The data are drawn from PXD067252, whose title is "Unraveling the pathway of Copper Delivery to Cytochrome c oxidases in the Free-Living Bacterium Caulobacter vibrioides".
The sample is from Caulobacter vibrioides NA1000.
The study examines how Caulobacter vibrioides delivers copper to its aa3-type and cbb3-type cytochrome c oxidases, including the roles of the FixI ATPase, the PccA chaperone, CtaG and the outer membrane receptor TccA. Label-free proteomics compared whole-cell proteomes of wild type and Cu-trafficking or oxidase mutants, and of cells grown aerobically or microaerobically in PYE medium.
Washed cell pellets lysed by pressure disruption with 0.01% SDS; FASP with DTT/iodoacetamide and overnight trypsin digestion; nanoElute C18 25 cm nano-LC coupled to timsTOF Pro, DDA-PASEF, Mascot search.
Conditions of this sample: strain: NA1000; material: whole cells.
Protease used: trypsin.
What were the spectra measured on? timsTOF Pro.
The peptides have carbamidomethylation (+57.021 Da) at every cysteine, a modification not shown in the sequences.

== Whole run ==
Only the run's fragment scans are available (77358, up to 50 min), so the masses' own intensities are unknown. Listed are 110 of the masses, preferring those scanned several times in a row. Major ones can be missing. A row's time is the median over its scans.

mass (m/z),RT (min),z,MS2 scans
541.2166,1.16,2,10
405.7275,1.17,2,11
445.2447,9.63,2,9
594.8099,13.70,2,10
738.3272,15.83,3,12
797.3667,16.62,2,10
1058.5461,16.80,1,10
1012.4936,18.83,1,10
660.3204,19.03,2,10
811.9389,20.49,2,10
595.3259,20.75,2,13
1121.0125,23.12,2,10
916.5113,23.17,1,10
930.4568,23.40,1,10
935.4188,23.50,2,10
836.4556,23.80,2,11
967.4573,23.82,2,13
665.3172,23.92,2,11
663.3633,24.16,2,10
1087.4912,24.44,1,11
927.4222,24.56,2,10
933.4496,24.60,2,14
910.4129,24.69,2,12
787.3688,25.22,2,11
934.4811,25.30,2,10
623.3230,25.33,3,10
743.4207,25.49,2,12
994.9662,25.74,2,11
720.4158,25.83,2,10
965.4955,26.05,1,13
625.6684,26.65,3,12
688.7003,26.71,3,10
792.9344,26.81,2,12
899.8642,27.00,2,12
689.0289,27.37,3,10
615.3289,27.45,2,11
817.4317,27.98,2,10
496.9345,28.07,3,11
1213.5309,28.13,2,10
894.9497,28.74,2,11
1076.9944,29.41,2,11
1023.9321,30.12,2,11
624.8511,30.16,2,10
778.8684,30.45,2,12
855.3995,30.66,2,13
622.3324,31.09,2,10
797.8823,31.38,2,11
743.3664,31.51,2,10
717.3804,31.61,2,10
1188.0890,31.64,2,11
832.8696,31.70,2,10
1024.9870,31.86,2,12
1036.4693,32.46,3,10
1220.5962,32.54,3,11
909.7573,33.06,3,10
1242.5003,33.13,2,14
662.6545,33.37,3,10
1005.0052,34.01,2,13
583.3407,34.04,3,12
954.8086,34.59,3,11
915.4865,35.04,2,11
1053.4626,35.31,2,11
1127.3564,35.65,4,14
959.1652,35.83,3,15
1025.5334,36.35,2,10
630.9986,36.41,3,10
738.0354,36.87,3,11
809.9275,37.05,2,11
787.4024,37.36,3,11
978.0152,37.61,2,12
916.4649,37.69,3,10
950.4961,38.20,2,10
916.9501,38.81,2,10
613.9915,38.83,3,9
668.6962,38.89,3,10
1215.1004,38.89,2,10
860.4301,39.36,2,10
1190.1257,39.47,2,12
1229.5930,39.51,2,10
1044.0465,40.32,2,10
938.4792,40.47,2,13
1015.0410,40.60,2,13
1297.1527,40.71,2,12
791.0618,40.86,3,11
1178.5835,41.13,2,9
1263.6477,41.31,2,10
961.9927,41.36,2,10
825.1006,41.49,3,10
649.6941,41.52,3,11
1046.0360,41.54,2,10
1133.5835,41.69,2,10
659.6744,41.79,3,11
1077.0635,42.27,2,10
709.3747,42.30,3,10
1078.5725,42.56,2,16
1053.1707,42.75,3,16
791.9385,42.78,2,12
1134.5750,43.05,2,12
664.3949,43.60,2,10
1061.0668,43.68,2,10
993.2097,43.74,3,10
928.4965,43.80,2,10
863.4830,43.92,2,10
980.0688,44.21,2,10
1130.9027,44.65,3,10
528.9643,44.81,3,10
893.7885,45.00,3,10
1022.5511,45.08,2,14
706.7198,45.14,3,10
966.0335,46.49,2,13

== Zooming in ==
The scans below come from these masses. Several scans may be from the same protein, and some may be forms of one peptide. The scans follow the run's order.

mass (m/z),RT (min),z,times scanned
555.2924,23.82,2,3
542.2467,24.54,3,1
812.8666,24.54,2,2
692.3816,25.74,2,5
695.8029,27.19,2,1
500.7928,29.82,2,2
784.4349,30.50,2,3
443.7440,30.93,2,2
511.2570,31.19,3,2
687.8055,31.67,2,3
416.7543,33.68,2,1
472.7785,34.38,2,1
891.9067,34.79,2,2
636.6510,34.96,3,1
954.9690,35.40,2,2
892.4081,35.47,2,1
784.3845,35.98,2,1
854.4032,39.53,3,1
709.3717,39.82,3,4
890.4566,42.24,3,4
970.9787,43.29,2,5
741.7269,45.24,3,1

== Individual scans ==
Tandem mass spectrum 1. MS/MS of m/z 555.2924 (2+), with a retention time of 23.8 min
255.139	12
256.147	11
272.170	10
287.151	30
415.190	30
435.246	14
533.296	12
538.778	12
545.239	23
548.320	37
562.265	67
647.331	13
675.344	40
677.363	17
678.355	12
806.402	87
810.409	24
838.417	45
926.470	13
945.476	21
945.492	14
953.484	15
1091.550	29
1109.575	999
Fragment assignments: 272.170 -> y2, 287.151 -> b2-NH3, 545.239 -> b4-NH3, 548.320 -> y4, 562.265 -> b4, 675.344 -> b5, 677.363 -> y5, 806.402 -> y6, 838.417 -> b6, 945.476 -> y7-NH3, 1109.575 -> precursor
What it could be: {"FREEIYPR": "firm, 99%"}

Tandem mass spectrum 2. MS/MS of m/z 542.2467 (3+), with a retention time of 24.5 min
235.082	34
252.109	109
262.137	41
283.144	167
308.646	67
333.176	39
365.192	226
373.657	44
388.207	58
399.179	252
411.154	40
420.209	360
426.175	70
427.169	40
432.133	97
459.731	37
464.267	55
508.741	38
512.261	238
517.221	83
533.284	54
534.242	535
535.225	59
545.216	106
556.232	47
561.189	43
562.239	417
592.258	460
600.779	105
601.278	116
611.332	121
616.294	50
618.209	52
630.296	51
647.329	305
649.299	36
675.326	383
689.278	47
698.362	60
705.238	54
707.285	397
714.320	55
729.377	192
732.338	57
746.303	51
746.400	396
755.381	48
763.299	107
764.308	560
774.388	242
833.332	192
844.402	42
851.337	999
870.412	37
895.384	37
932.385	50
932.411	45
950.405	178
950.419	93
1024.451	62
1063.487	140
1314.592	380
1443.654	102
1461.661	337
Fragment assignments: 252.109 -> NH internal, 262.137 -> y2, 283.144 -> a2, 333.176 -> y3, 365.192 -> NHL internal, 373.657 -> y8-H2O++, 399.179 -> FNH internal, 420.209 -> y4, 426.175 -> y9++, 459.731 -> b8++, 512.261 -> FNHL internal, 517.221 -> y5-H2O, 534.242 -> a4, 545.216 -> b4-NH3, 562.239 -> b4, 592.258 -> y6, 600.779 -> y12++, 601.278 -> y12++ M+1, 647.329 -> a5, 675.326 -> b5, 689.278 -> y7-H2O, 707.285 -> y7, 746.303 -> y8-H2O, 746.400 -> a6, 764.308 -> y8, 774.388 -> b6, 833.332 -> y9-H2O, 844.402 -> b7-NH3, 851.337 -> y9, 932.385 -> y10-H2O, 950.405 -> y10, 1063.487 -> y11, 1314.592 -> y13, 1443.654 -> y14-H2O, 1461.661 -> y14
What it could be: {"YFNHLVSGDGDSADK": "firm, 99%"}

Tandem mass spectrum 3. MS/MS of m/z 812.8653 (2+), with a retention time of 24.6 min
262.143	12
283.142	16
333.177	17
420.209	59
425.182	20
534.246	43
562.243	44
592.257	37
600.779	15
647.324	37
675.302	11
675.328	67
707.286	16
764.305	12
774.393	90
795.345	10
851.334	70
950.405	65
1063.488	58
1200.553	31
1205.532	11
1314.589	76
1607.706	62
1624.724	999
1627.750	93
Same neutral mass as scan 2, at another charge and at about the same time. Shared peaks include that scan's y6, y7, y8, y9, y10, y11, y12++ and y13.
Fragment assignments: 262.143 -> y2, 283.142 -> a2, 333.177 -> y3, 420.209 -> y4, 425.182 -> b3, 534.246 -> a4, 562.243 -> b4, 592.257 -> y6, 600.779 -> y12++, 675.328 -> b5, 707.286 -> y7, 764.305 -> y8, 774.393 -> b6, 851.334 -> y9, 950.405 -> y10, 1063.488 -> y11, 1200.553 -> y12, 1205.532 -> b11, 1314.589 -> y13, 1624.724 -> precursor
What it could be: {"YFNHLVSGDGDSADK": "firm, 99%"}

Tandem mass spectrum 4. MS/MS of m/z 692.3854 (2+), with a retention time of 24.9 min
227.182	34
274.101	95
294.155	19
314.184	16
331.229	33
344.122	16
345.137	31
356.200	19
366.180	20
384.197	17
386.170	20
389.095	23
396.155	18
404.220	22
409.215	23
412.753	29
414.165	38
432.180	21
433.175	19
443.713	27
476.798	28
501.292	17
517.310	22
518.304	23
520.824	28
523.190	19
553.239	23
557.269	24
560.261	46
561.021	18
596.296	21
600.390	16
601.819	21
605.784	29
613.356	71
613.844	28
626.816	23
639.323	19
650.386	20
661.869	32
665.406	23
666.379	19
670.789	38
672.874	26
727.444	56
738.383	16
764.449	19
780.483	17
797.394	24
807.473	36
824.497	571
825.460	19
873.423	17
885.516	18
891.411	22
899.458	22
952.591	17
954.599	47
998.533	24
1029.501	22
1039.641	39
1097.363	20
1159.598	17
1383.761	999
Fragment assignments: 274.101 -> b3, 345.137 -> b4, 404.220 -> y4, 412.753 -> y8++, 414.165 -> b5-H2O, 432.180 -> b5, 476.798 -> y9++, 517.310 -> y5, 560.261 -> b6, 613.356 -> y12++, 727.444 -> y7, 807.473 -> y8-NH3, 824.497 -> y8, 952.591 -> y9, 1039.641 -> y10, 1383.761 -> precursor
What it could be: {"SADASKPPLLGTAR": "firm, 99%"}

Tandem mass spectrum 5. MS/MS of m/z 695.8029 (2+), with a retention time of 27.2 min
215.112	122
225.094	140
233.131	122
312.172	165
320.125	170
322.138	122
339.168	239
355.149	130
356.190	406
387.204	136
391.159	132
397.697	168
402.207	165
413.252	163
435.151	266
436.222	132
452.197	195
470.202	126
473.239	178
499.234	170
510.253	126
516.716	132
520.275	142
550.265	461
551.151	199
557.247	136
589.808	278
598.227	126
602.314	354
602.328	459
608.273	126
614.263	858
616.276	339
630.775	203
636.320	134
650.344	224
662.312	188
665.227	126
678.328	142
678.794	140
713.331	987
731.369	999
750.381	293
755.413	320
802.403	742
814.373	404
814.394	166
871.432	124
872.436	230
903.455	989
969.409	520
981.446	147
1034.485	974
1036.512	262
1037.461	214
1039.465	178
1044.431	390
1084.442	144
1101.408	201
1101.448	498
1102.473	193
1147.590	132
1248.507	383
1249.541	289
Fragment assignments: 320.125 -> FGD internal, 391.159 -> AFGD internal, 435.151 -> FGDD internal, 550.265 -> y4-CH4SO, 614.263 -> y4, 713.331 -> y5, 750.381 -> y6-CH4SO, 814.373 -> y6, 1044.431 -> y8, 1084.442 -> y9-NH3, 1101.448 -> y9, 1248.507 -> y10
What it could be: {"AAFGDDTVYM[Oxidation]ER": "firm, 99%"}

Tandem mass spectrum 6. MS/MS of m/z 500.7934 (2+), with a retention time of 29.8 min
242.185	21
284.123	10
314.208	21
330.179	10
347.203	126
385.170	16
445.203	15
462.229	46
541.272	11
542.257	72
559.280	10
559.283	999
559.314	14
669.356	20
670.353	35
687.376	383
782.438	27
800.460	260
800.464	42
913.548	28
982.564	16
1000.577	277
Fragment assignments: nothing assigned
What it could be: no reliable match

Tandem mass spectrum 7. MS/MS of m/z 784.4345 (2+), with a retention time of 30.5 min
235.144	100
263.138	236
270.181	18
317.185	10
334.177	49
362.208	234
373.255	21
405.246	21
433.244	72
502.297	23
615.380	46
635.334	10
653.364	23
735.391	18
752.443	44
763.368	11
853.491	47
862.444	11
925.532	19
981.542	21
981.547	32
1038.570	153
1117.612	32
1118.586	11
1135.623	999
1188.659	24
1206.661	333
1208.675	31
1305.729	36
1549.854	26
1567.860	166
Fragment assignments: 235.144 -> a2, 263.138 -> b2, 334.177 -> YVA internal, 362.208 -> b3, 373.255 -> y3, 433.244 -> b4, 502.297 -> y4, 615.380 -> y5, 653.364 -> y13++, 752.443 -> y6, 853.491 -> y7, 981.547 -> y9, 1038.570 -> y10, 1117.612 -> y11-H2O, 1118.586 -> y11-NH3, 1135.623 -> y11, 1188.659 -> y12-H2O, 1206.661 -> y12, 1305.729 -> y13, 1567.860 -> precursor
What it could be: {"VYVAPGGATHLEVVR": "firm, 99%"}

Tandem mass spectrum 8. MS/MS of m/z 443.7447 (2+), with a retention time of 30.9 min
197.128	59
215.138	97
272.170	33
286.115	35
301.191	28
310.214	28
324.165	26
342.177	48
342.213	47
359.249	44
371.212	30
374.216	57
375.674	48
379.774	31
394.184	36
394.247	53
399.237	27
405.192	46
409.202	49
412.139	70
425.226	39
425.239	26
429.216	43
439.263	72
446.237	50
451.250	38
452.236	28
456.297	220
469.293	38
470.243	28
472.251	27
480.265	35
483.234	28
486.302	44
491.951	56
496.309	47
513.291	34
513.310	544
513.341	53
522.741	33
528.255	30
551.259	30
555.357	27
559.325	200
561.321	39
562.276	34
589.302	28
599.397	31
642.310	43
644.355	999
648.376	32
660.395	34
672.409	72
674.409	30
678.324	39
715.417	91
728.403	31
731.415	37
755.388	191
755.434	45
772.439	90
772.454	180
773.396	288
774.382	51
Fragment assignments: 215.138 -> a2, 342.213 -> y3-NH3, 439.263 -> y4-NH3, 456.297 -> y4, 513.310 -> y5, 528.255 -> b5, 644.355 -> y6, 755.388 -> y7-H2O, 773.396 -> y7
What it could be: {"LEMGPLAR": "firm, 99%"}

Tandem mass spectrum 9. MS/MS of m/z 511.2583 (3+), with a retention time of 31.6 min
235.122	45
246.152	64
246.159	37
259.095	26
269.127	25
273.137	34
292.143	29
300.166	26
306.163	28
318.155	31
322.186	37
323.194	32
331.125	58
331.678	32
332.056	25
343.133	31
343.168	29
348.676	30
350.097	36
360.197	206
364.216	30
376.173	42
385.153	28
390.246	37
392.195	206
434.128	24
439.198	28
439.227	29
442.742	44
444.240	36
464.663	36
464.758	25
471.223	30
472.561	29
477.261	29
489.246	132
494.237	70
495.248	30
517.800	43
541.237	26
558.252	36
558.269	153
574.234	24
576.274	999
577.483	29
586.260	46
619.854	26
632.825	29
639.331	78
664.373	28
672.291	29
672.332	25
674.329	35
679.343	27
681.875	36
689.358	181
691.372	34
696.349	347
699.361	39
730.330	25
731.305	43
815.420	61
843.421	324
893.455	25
Fragment assignments: 235.122 -> HP internal, 246.159 -> y2, 292.143 -> HPG internal, 322.186 -> b3, 331.125 -> SEN internal, 343.168 -> y3-NH3, 348.676 -> b7++, 360.197 -> y3, 471.223 -> y4-H2O, 489.246 -> y4, 558.269 -> y5-H2O, 576.274 -> y5, 639.331 -> b6, 672.332 -> y6-NH3, 674.329 -> y12++, 679.343 -> b13++, 689.358 -> y6, 696.349 -> b7, 815.420 -> a8, 843.421 -> b8, 893.455 -> y8
What it could be: {"AIHPGYGFLSENAR": "firm, 99%"}

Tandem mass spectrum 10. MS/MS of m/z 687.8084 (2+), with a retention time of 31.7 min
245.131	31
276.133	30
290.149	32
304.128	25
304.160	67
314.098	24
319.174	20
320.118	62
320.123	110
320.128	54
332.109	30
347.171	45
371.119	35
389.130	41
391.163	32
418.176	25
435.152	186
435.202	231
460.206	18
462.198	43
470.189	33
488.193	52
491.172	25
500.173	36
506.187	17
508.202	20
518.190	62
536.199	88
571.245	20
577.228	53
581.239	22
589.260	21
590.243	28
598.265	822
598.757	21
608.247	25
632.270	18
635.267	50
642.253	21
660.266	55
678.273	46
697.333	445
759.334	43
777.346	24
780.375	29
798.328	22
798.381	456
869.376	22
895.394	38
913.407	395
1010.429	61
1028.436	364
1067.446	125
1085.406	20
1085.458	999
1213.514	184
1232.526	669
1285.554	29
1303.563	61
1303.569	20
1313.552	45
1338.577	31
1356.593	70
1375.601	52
Against scan 5, this peptide measures about 15.99 Da lighter. Shifted by that mass: scan 5's y4 to 598.265, y5 to 697.333, y6 to 798.381, y8 to 1028.436, y9 to 1085.458.
Fragment assignments: 276.133 -> AFG internal, 290.149 -> b3, 304.160 -> y2, 314.098 -> DDT-H2O internal, 319.174 -> a4, 320.123 -> FGD internal, 332.109 -> DDT internal, 347.171 -> b4, 389.130 -> GDDT internal, 391.163 -> AFGD internal, 418.176 -> y3-NH3, 435.152 -> FGDD internal, 435.202 -> y3, 462.198 -> b5, 577.228 -> b6, 581.239 -> y4-NH3, 598.265 -> y4, 608.247 -> y10-NH3++, 660.266 -> b7-H2O, 678.273 -> b7, 697.333 -> y5, 759.334 -> b8-H2O, 777.346 -> b8, 780.375 -> y6-H2O, 798.381 -> y6, 895.394 -> y7-H2O, 913.407 -> y7, 1010.429 -> y8-H2O, 1028.436 -> y8, 1067.446 -> y9-H2O, 1085.458 -> y9, 1232.526 -> y10, 1285.554 -> y11-H2O, 1303.563 -> y11
What it could be: {"AAFGDDTVYMER": "firm, 99%"}

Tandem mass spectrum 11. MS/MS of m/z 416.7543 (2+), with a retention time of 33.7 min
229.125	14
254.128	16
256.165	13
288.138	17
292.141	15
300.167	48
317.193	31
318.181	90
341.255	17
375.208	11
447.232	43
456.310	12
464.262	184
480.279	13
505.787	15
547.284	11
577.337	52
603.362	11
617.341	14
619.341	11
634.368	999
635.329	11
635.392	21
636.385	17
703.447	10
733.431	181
Fragment assignments: 256.165 -> b3, 300.167 -> y3-NH3, 317.193 -> y3, 318.181 -> GLF internal, 447.232 -> y4-NH3, 464.262 -> y4, 577.337 -> y5, 617.341 -> y6-NH3, 634.368 -> y6, 733.431 -> y7
What it could be: {"VVGLFAAR": "firm, 99%"}

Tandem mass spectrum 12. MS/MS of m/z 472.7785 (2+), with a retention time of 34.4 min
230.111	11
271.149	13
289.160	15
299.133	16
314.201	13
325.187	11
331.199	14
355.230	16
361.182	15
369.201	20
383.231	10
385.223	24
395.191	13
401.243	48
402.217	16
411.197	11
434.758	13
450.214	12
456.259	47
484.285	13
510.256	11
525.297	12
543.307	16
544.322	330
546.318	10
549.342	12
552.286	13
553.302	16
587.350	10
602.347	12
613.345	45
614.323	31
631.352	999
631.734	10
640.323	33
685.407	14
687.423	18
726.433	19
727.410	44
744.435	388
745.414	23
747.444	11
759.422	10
Fragment assignments: 230.111 -> SAA internal, 271.149 -> y2-H2O, 289.160 -> y2, 383.231 -> b4-H2O, 385.223 -> y3-NH3, 401.243 -> b4, 456.259 -> y4-NH3, 525.297 -> b6-H2O, 543.307 -> b6, 544.322 -> y5, 613.345 -> y6-H2O, 614.323 -> y6-NH3, 631.352 -> y6, 726.433 -> y7-H2O, 727.410 -> y7-NH3, 744.435 -> y7
What it could be: {"SLISAALNR": "firm, 99%"}

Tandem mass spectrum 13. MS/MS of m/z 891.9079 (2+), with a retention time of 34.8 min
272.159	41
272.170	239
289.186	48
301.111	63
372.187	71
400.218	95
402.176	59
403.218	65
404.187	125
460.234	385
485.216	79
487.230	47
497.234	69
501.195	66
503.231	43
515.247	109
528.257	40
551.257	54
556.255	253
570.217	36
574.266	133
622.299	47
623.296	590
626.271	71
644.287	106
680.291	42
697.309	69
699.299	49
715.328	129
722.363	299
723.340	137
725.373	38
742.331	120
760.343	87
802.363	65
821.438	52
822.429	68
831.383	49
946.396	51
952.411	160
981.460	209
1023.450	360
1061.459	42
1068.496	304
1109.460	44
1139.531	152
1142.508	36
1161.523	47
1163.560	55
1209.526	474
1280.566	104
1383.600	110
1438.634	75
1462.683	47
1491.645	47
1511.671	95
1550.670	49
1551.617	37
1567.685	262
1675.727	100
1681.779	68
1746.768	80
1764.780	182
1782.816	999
Fragment assignments: 272.159 -> b3, 272.170 -> y2, 301.111 -> GQD internal, 400.218 -> b4, 403.218 -> y3, 460.234 -> y4, 497.234 -> b5-H2O, 515.247 -> b5, 623.296 -> y5, 626.271 -> b6-H2O, 644.287 -> b6, 697.309 -> b7-H2O, 715.328 -> b7, 722.363 -> y6, 802.363 -> b8, 821.438 -> y7, 981.460 -> y8, 1061.459 -> b10, 1068.496 -> y9, 1139.531 -> y10, 1142.508 -> b11-H2O, 1383.600 -> y12, 1511.671 -> b14, 1550.670 -> y14-H2O, 1681.779 -> y15, 1782.816 -> precursor
What it could be: {"TLGQDEASCVVYGMPR": "firm, 99%"}
Probable second peptide in the scan: AAMAGTAWANDTAFDNR/2 at m/z 891.90, with 404.187 -> y3, 503.231 -> b6, 551.257 -> y4, 574.266 -> b7, 723.340 -> y6, 760.343 -> b8, 831.383 -> b9, 952.411 -> y8, 1023.450 -> y9, 1209.526 -> y10, 1280.566 -> y11, 1438.634 -> y13

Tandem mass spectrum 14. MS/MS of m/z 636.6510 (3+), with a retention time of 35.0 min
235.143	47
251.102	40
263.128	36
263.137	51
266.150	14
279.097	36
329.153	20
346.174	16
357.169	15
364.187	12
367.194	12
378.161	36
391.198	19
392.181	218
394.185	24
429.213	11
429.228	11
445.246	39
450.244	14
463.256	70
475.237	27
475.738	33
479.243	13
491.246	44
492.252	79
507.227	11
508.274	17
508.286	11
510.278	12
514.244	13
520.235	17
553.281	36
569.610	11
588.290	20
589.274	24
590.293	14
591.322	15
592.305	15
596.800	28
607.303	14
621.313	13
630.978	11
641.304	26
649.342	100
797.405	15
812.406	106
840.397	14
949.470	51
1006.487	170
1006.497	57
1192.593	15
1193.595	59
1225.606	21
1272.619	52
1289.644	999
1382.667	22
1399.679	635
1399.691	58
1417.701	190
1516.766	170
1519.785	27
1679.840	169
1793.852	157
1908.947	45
Fragment assignments: 251.102 -> DY-CO internal, 279.097 -> DY internal, 329.153 -> y3-NH3, 364.187 -> a3, 391.198 -> YVQ internal, 392.181 -> b3, 463.256 -> a4, 475.237 -> y8++, 491.246 -> b4, 553.281 -> y10++, 588.290 -> y11-NH3++, 596.800 -> y11++, 630.978 -> precursor-NH3+++, 641.304 -> PSVGHY internal, 649.342 -> y6, 812.406 -> y7, 949.470 -> y8, 1006.487 -> y9, 1192.593 -> y11, 1272.619 -> y12-NH3, 1289.644 -> y12, 1399.691 -> y13-H2O, 1417.701 -> y13, 1516.766 -> y14, 1679.840 -> y15
What it could be: {"LDYVQPSVGHYGVFNGR": "firm, 99%"}

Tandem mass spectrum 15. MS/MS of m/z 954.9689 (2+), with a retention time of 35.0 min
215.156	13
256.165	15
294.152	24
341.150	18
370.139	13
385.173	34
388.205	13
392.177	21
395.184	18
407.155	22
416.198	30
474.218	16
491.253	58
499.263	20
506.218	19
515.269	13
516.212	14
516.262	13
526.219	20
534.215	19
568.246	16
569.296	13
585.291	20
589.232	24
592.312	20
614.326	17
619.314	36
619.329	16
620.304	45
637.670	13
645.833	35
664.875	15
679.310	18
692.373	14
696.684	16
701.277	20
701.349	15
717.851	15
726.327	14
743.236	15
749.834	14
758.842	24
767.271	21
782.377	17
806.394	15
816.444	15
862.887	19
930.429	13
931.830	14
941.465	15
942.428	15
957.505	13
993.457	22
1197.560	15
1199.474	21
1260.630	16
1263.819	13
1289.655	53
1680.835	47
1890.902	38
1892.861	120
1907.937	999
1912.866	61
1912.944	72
Fragment assignments: nothing assigned
What it could be: unassigned

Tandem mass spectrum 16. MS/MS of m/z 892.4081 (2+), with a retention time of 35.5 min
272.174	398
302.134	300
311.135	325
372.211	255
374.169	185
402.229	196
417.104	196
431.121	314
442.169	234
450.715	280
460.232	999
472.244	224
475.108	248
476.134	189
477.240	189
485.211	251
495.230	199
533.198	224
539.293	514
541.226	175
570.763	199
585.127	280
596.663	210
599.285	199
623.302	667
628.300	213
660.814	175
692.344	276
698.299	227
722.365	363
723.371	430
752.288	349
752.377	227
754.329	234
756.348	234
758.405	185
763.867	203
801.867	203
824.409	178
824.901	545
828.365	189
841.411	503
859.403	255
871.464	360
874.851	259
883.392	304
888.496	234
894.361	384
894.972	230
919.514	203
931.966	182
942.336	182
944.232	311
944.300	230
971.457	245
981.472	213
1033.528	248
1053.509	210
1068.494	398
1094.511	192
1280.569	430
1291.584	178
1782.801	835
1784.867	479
Fragment assignments: 272.174 -> y2, 460.232 -> y4, 623.302 -> y5, 698.299 -> b7-NH3, 722.365 -> y6, 723.371 -> y6 M+1, 756.348 -> y13++, 841.411 -> y15++, 883.392 -> precursor-NH3++, 981.472 -> y8, 1068.494 -> y9
What it could be: {"TLGQDEASCVVYGMPR as its M+1 isotope": "tentative, 45%", "TLGQ[Deamidated]DEASCVVYGMPR": "tentative, 40%", "other": "speculative, 15%"}
The extra dalton could be deamidation or an isotope peak.

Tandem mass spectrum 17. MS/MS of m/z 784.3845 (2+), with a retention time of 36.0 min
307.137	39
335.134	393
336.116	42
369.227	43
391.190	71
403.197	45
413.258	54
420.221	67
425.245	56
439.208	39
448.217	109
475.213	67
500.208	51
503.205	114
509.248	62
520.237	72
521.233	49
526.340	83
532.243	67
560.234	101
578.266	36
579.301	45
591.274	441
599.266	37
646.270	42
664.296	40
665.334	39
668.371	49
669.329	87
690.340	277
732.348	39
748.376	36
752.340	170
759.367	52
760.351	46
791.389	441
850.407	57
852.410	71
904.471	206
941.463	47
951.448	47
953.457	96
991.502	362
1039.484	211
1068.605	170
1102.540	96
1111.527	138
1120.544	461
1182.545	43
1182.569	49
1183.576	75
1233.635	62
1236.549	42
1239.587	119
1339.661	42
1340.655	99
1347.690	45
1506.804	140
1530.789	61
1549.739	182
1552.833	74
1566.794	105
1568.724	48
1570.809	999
Fragment assignments: 307.137 -> a3, 335.134 -> b3, 391.190 -> y3, 420.221 -> a4, 448.217 -> b4, 503.205 -> y4-NH3, 520.237 -> y4, 560.234 -> b5-NH3, 591.274 -> y5, 664.296 -> b6, 665.334 -> y12-H2O++, 690.340 -> y6, 759.367 -> b7-H2O, 760.351 -> b7-NH3, 791.389 -> y7, 904.471 -> y8, 991.502 -> y9, 1102.540 -> y10-H2O, 1120.544 -> y10, 1233.635 -> y11, 1347.690 -> y12
What it could be: {"GYNIESLTVAETDR": "firm, 99%"}

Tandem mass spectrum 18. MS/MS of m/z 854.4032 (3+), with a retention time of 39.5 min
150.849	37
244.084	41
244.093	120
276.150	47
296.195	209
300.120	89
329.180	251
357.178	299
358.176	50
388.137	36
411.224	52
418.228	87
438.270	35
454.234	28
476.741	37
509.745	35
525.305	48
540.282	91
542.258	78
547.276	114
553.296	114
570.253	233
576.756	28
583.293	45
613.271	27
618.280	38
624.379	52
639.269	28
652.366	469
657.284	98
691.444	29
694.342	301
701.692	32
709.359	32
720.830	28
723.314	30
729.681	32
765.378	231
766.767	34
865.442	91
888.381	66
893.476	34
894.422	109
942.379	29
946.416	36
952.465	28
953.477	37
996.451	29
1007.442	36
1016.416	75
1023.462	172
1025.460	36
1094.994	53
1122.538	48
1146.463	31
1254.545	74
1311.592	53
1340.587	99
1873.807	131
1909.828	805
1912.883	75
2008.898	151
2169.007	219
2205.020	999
Fragment assignments: 244.093 -> b3, 296.195 -> PVV internal, 329.180 -> y3-H2O, 357.178 -> b4, 388.137 -> EEE internal, 418.228 -> y4, 454.234 -> b5, 525.305 -> a6, 547.276 -> y5, 553.296 -> b6, 576.756 -> y10++, 618.280 -> y11-H2O++, 652.366 -> b7, 694.342 -> y6, 765.378 -> y7, 893.476 -> b10, 894.422 -> y8, 946.416 -> y19-H2O++, 1023.462 -> y9, 1122.538 -> b13, 1340.587 -> y12, 1909.828 -> y19, 2008.898 -> y20, 2205.020 -> y22
What it could be: {"DAGIPVVPGSDGGVSTEEEAFEAAEK": "firm, 99%"}

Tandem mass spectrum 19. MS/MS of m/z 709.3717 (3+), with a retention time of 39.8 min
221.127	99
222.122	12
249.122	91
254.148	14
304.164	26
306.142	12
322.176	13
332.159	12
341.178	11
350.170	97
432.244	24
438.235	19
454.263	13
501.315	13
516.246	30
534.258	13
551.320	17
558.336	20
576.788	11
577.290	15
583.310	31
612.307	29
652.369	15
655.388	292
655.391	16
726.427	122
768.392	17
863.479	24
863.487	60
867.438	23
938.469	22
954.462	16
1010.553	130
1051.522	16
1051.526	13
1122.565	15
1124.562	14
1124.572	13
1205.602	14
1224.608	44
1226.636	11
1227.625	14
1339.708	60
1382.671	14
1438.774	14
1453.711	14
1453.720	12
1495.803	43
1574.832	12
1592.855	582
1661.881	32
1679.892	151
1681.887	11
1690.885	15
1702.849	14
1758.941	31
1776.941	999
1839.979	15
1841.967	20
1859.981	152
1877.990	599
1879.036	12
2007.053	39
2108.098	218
Fragment assignments: 221.127 -> a2, 249.122 -> b2, 254.148 -> PGV internal, 322.176 -> a3, 332.159 -> b3-H2O, 350.170 -> b3, 432.244 -> y9++, 438.235 -> PSPGV internal, 501.315 -> y5, 516.246 -> b5-H2O, 534.258 -> b5, 551.320 -> PSPGVI internal, 558.336 -> y6, 583.310 -> PGVITD internal, 655.388 -> y7, 726.427 -> y8, 863.487 -> y9, 1010.553 -> y10, 1226.636 -> y12, 1339.708 -> y13, 1382.671 -> b13-H2O, 1438.774 -> y14, 1453.711 -> b14-H2O, 1495.803 -> y15, 1574.832 -> y16-H2O, 1592.855 -> y16, 1661.881 -> y17-H2O, 1679.892 -> y17, 1758.941 -> y18-H2O, 1776.941 -> y18, 1859.981 -> y19-H2O, 1877.990 -> y19, 2007.053 -> y20-H2O
What it could be: {"TFTPSPGVITDFHAPGGLGVR": "firm, 99%"}

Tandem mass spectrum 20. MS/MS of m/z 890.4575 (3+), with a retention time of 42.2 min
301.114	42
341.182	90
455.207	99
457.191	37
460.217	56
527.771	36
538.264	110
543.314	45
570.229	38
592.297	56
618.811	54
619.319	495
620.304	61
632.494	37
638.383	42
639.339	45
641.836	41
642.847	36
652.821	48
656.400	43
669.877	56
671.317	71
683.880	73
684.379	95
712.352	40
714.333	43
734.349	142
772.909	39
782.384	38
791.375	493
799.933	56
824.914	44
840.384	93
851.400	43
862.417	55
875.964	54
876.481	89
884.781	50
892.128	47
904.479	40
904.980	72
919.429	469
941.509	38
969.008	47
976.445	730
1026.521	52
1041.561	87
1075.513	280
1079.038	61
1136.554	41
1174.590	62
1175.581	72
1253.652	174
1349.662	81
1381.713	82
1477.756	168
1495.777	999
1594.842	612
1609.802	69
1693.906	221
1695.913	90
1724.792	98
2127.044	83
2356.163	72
Fragment assignments: 301.114 -> GAGD internal, 460.217 -> y9++, 538.264 -> y11++, 543.314 -> b6, 618.811 -> b12-NH3++, 619.319 -> y5, 638.383 -> b7-H2O, 656.400 -> b7, 683.880 -> b13++, 684.379 -> b13++ M+1, 734.349 -> y6, 791.375 -> y7, 862.417 -> y8, 875.964 -> b17++, 884.781 -> precursor-NH3+++, 904.479 -> b18++, 904.980 -> b18++ M+1, 919.429 -> y9, 976.445 -> y10, 1041.561 -> b10, 1075.513 -> y11, 1174.590 -> y12, 1253.652 -> b12, 1477.756 -> b14-H2O, 1495.777 -> b14, 1594.842 -> b15, 1693.906 -> b16, 2127.044 -> y20, 2356.163 -> y23
What it could be: {"SLISAALNRDPDIEVVGGAGDPFEAR": "firm, 99%"}

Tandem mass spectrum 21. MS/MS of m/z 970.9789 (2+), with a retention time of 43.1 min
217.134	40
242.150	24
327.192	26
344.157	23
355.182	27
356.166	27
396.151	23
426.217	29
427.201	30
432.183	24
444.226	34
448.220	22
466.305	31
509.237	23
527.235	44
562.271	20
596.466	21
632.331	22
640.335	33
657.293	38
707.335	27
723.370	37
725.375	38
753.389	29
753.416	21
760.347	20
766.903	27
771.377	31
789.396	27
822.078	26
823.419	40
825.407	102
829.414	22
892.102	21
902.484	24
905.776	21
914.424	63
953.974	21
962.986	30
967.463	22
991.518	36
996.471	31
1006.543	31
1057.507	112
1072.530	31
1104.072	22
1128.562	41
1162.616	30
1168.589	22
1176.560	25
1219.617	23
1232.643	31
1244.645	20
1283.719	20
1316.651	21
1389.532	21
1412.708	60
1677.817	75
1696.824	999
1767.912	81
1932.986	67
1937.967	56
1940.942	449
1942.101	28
Fragment assignments: nothing assigned
What it could be: no confident match

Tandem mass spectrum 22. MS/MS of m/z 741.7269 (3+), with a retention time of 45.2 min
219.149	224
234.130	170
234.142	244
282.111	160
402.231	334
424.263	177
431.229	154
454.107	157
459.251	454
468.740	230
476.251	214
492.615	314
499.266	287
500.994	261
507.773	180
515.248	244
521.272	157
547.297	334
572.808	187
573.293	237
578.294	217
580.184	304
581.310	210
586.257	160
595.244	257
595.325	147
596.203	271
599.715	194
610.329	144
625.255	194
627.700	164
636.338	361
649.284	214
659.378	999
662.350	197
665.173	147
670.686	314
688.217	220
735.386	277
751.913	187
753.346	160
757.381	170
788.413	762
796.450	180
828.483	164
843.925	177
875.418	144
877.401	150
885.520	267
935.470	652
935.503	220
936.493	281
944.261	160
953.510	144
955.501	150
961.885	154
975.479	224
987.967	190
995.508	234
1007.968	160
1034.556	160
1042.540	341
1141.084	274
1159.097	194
Fragment assignments: 234.142 -> y2, 402.231 -> y4, 459.251 -> y5, 636.338 -> b12-NH3++, 659.378 -> y7, 788.413 -> y8, 935.470 -> y9, 955.501 -> b9, 995.508 -> b19++, 1034.556 -> y10, 1042.540 -> b10
What it could be: {"AKPVDTTLESFVFEISGAPSK": "good, 90%"}

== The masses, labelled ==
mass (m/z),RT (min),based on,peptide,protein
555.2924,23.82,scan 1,FREEIYPR,Poly(3-hydroxyalkanoate) depolymerase (A0A0H3C4T8)
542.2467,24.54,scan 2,YFNHLVSGDGDSADK,Poly(3-hydroxyalkanoate) depolymerase (A0A0H3C4T8)
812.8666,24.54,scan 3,YFNHLVSGDGDSADK,Poly(3-hydroxyalkanoate) depolymerase (A0A0H3C4T8)
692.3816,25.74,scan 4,SADASKPPLLGTAR,LytR/AlgR-family transcriptional regulator (A0A0H3CCC8)
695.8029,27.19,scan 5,AAFGDDTVYM[Oxidation]ER,Biotin carboxylase (A0A0H3CAS3)
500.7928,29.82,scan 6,not assigned,-
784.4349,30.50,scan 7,VYVAPGGATHLEVVR,cheB1
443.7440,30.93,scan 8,LEMGPLAR,LytR/AlgR-family transcriptional regulator (A0A0H3CCC8)
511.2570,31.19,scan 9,AIHPGYGFLSENAR,Biotin carboxylase (A0A0H3CAS3)
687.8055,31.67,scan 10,AAFGDDTVYMER,Biotin carboxylase (A0A0H3CAS3)
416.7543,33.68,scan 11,VVGLFAAR,Acetolactate synthase small subunit (A0A0H3CBE5)
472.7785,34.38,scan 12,SLISAALNR,cheB1
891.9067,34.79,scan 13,TLGQDEASCVVYGMPR,cheB1
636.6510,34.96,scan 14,LDYVQPSVGHYGVFNGR,Poly(3-hydroxyalkanoate) depolymerase (A0A0H3C4T8)
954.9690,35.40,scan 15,not assigned,-
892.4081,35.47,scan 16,TLGQDEASCVVYGMPR as its M+1 isotope (uncertain),cheB1
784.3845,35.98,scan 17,GYNIESLTVAETDR,Acetolactate synthase small subunit (A0A0H3CBE5)
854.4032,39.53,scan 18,DAGIPVVPGSDGGVSTEEEAFEAAEK,Biotin carboxylase (A0A0H3CAS3)
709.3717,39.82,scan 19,TFTPSPGVITDFHAPGGLGVR,Biotin carboxylase (A0A0H3CAS3)
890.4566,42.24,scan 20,SLISAALNRDPDIEVVGGAGDPFEAR,cheB1
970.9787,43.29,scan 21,not assigned,-
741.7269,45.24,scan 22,AKPVDTTLESFVFEISGAPSK,Acetolactate synthase small subunit (A0A0H3CBE5)

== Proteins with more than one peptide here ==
- Scans 1, 2, 3 and 14: 3 peptides of Poly(3-hydroxyalkanoate) depolymerase (CCNA_00250, A0A0H3C4T8). These scans cover residues 279-293, 379-395 and 397-404 of its 420 residues.
- Scans 4 and 8: 2 peptides of LytR/AlgR-family transcriptional regulator (CCNA_03131, A0A0H3CCC8). These scans cover residues 2-15 and 195-202 of its 267 residues.
- Scans 5, 9, 10, 18 and 19: 4 peptides of Biotin carboxylase (CCNA_01961, A0A0H3CAS3). These scans cover residues 77-90, 125-150, 190-201 and 345-365 of its 448 residues.
- Scans 7, 12, 13, 16 and 20: 4 peptides of Protein-glutamate methylesterase/protein-glutamine glutaminase 1 (cheB1, O87717). These scans cover residues 17-42, 224-238 and 300-315 of its 344 residues.
- Scans 11, 17 and 22: 3 peptides of Acetolactate synthase small subunit (CCNA_02186, A0A0H3CBE5). These scans cover residues 41-62 and 134-154 of its 185 residues.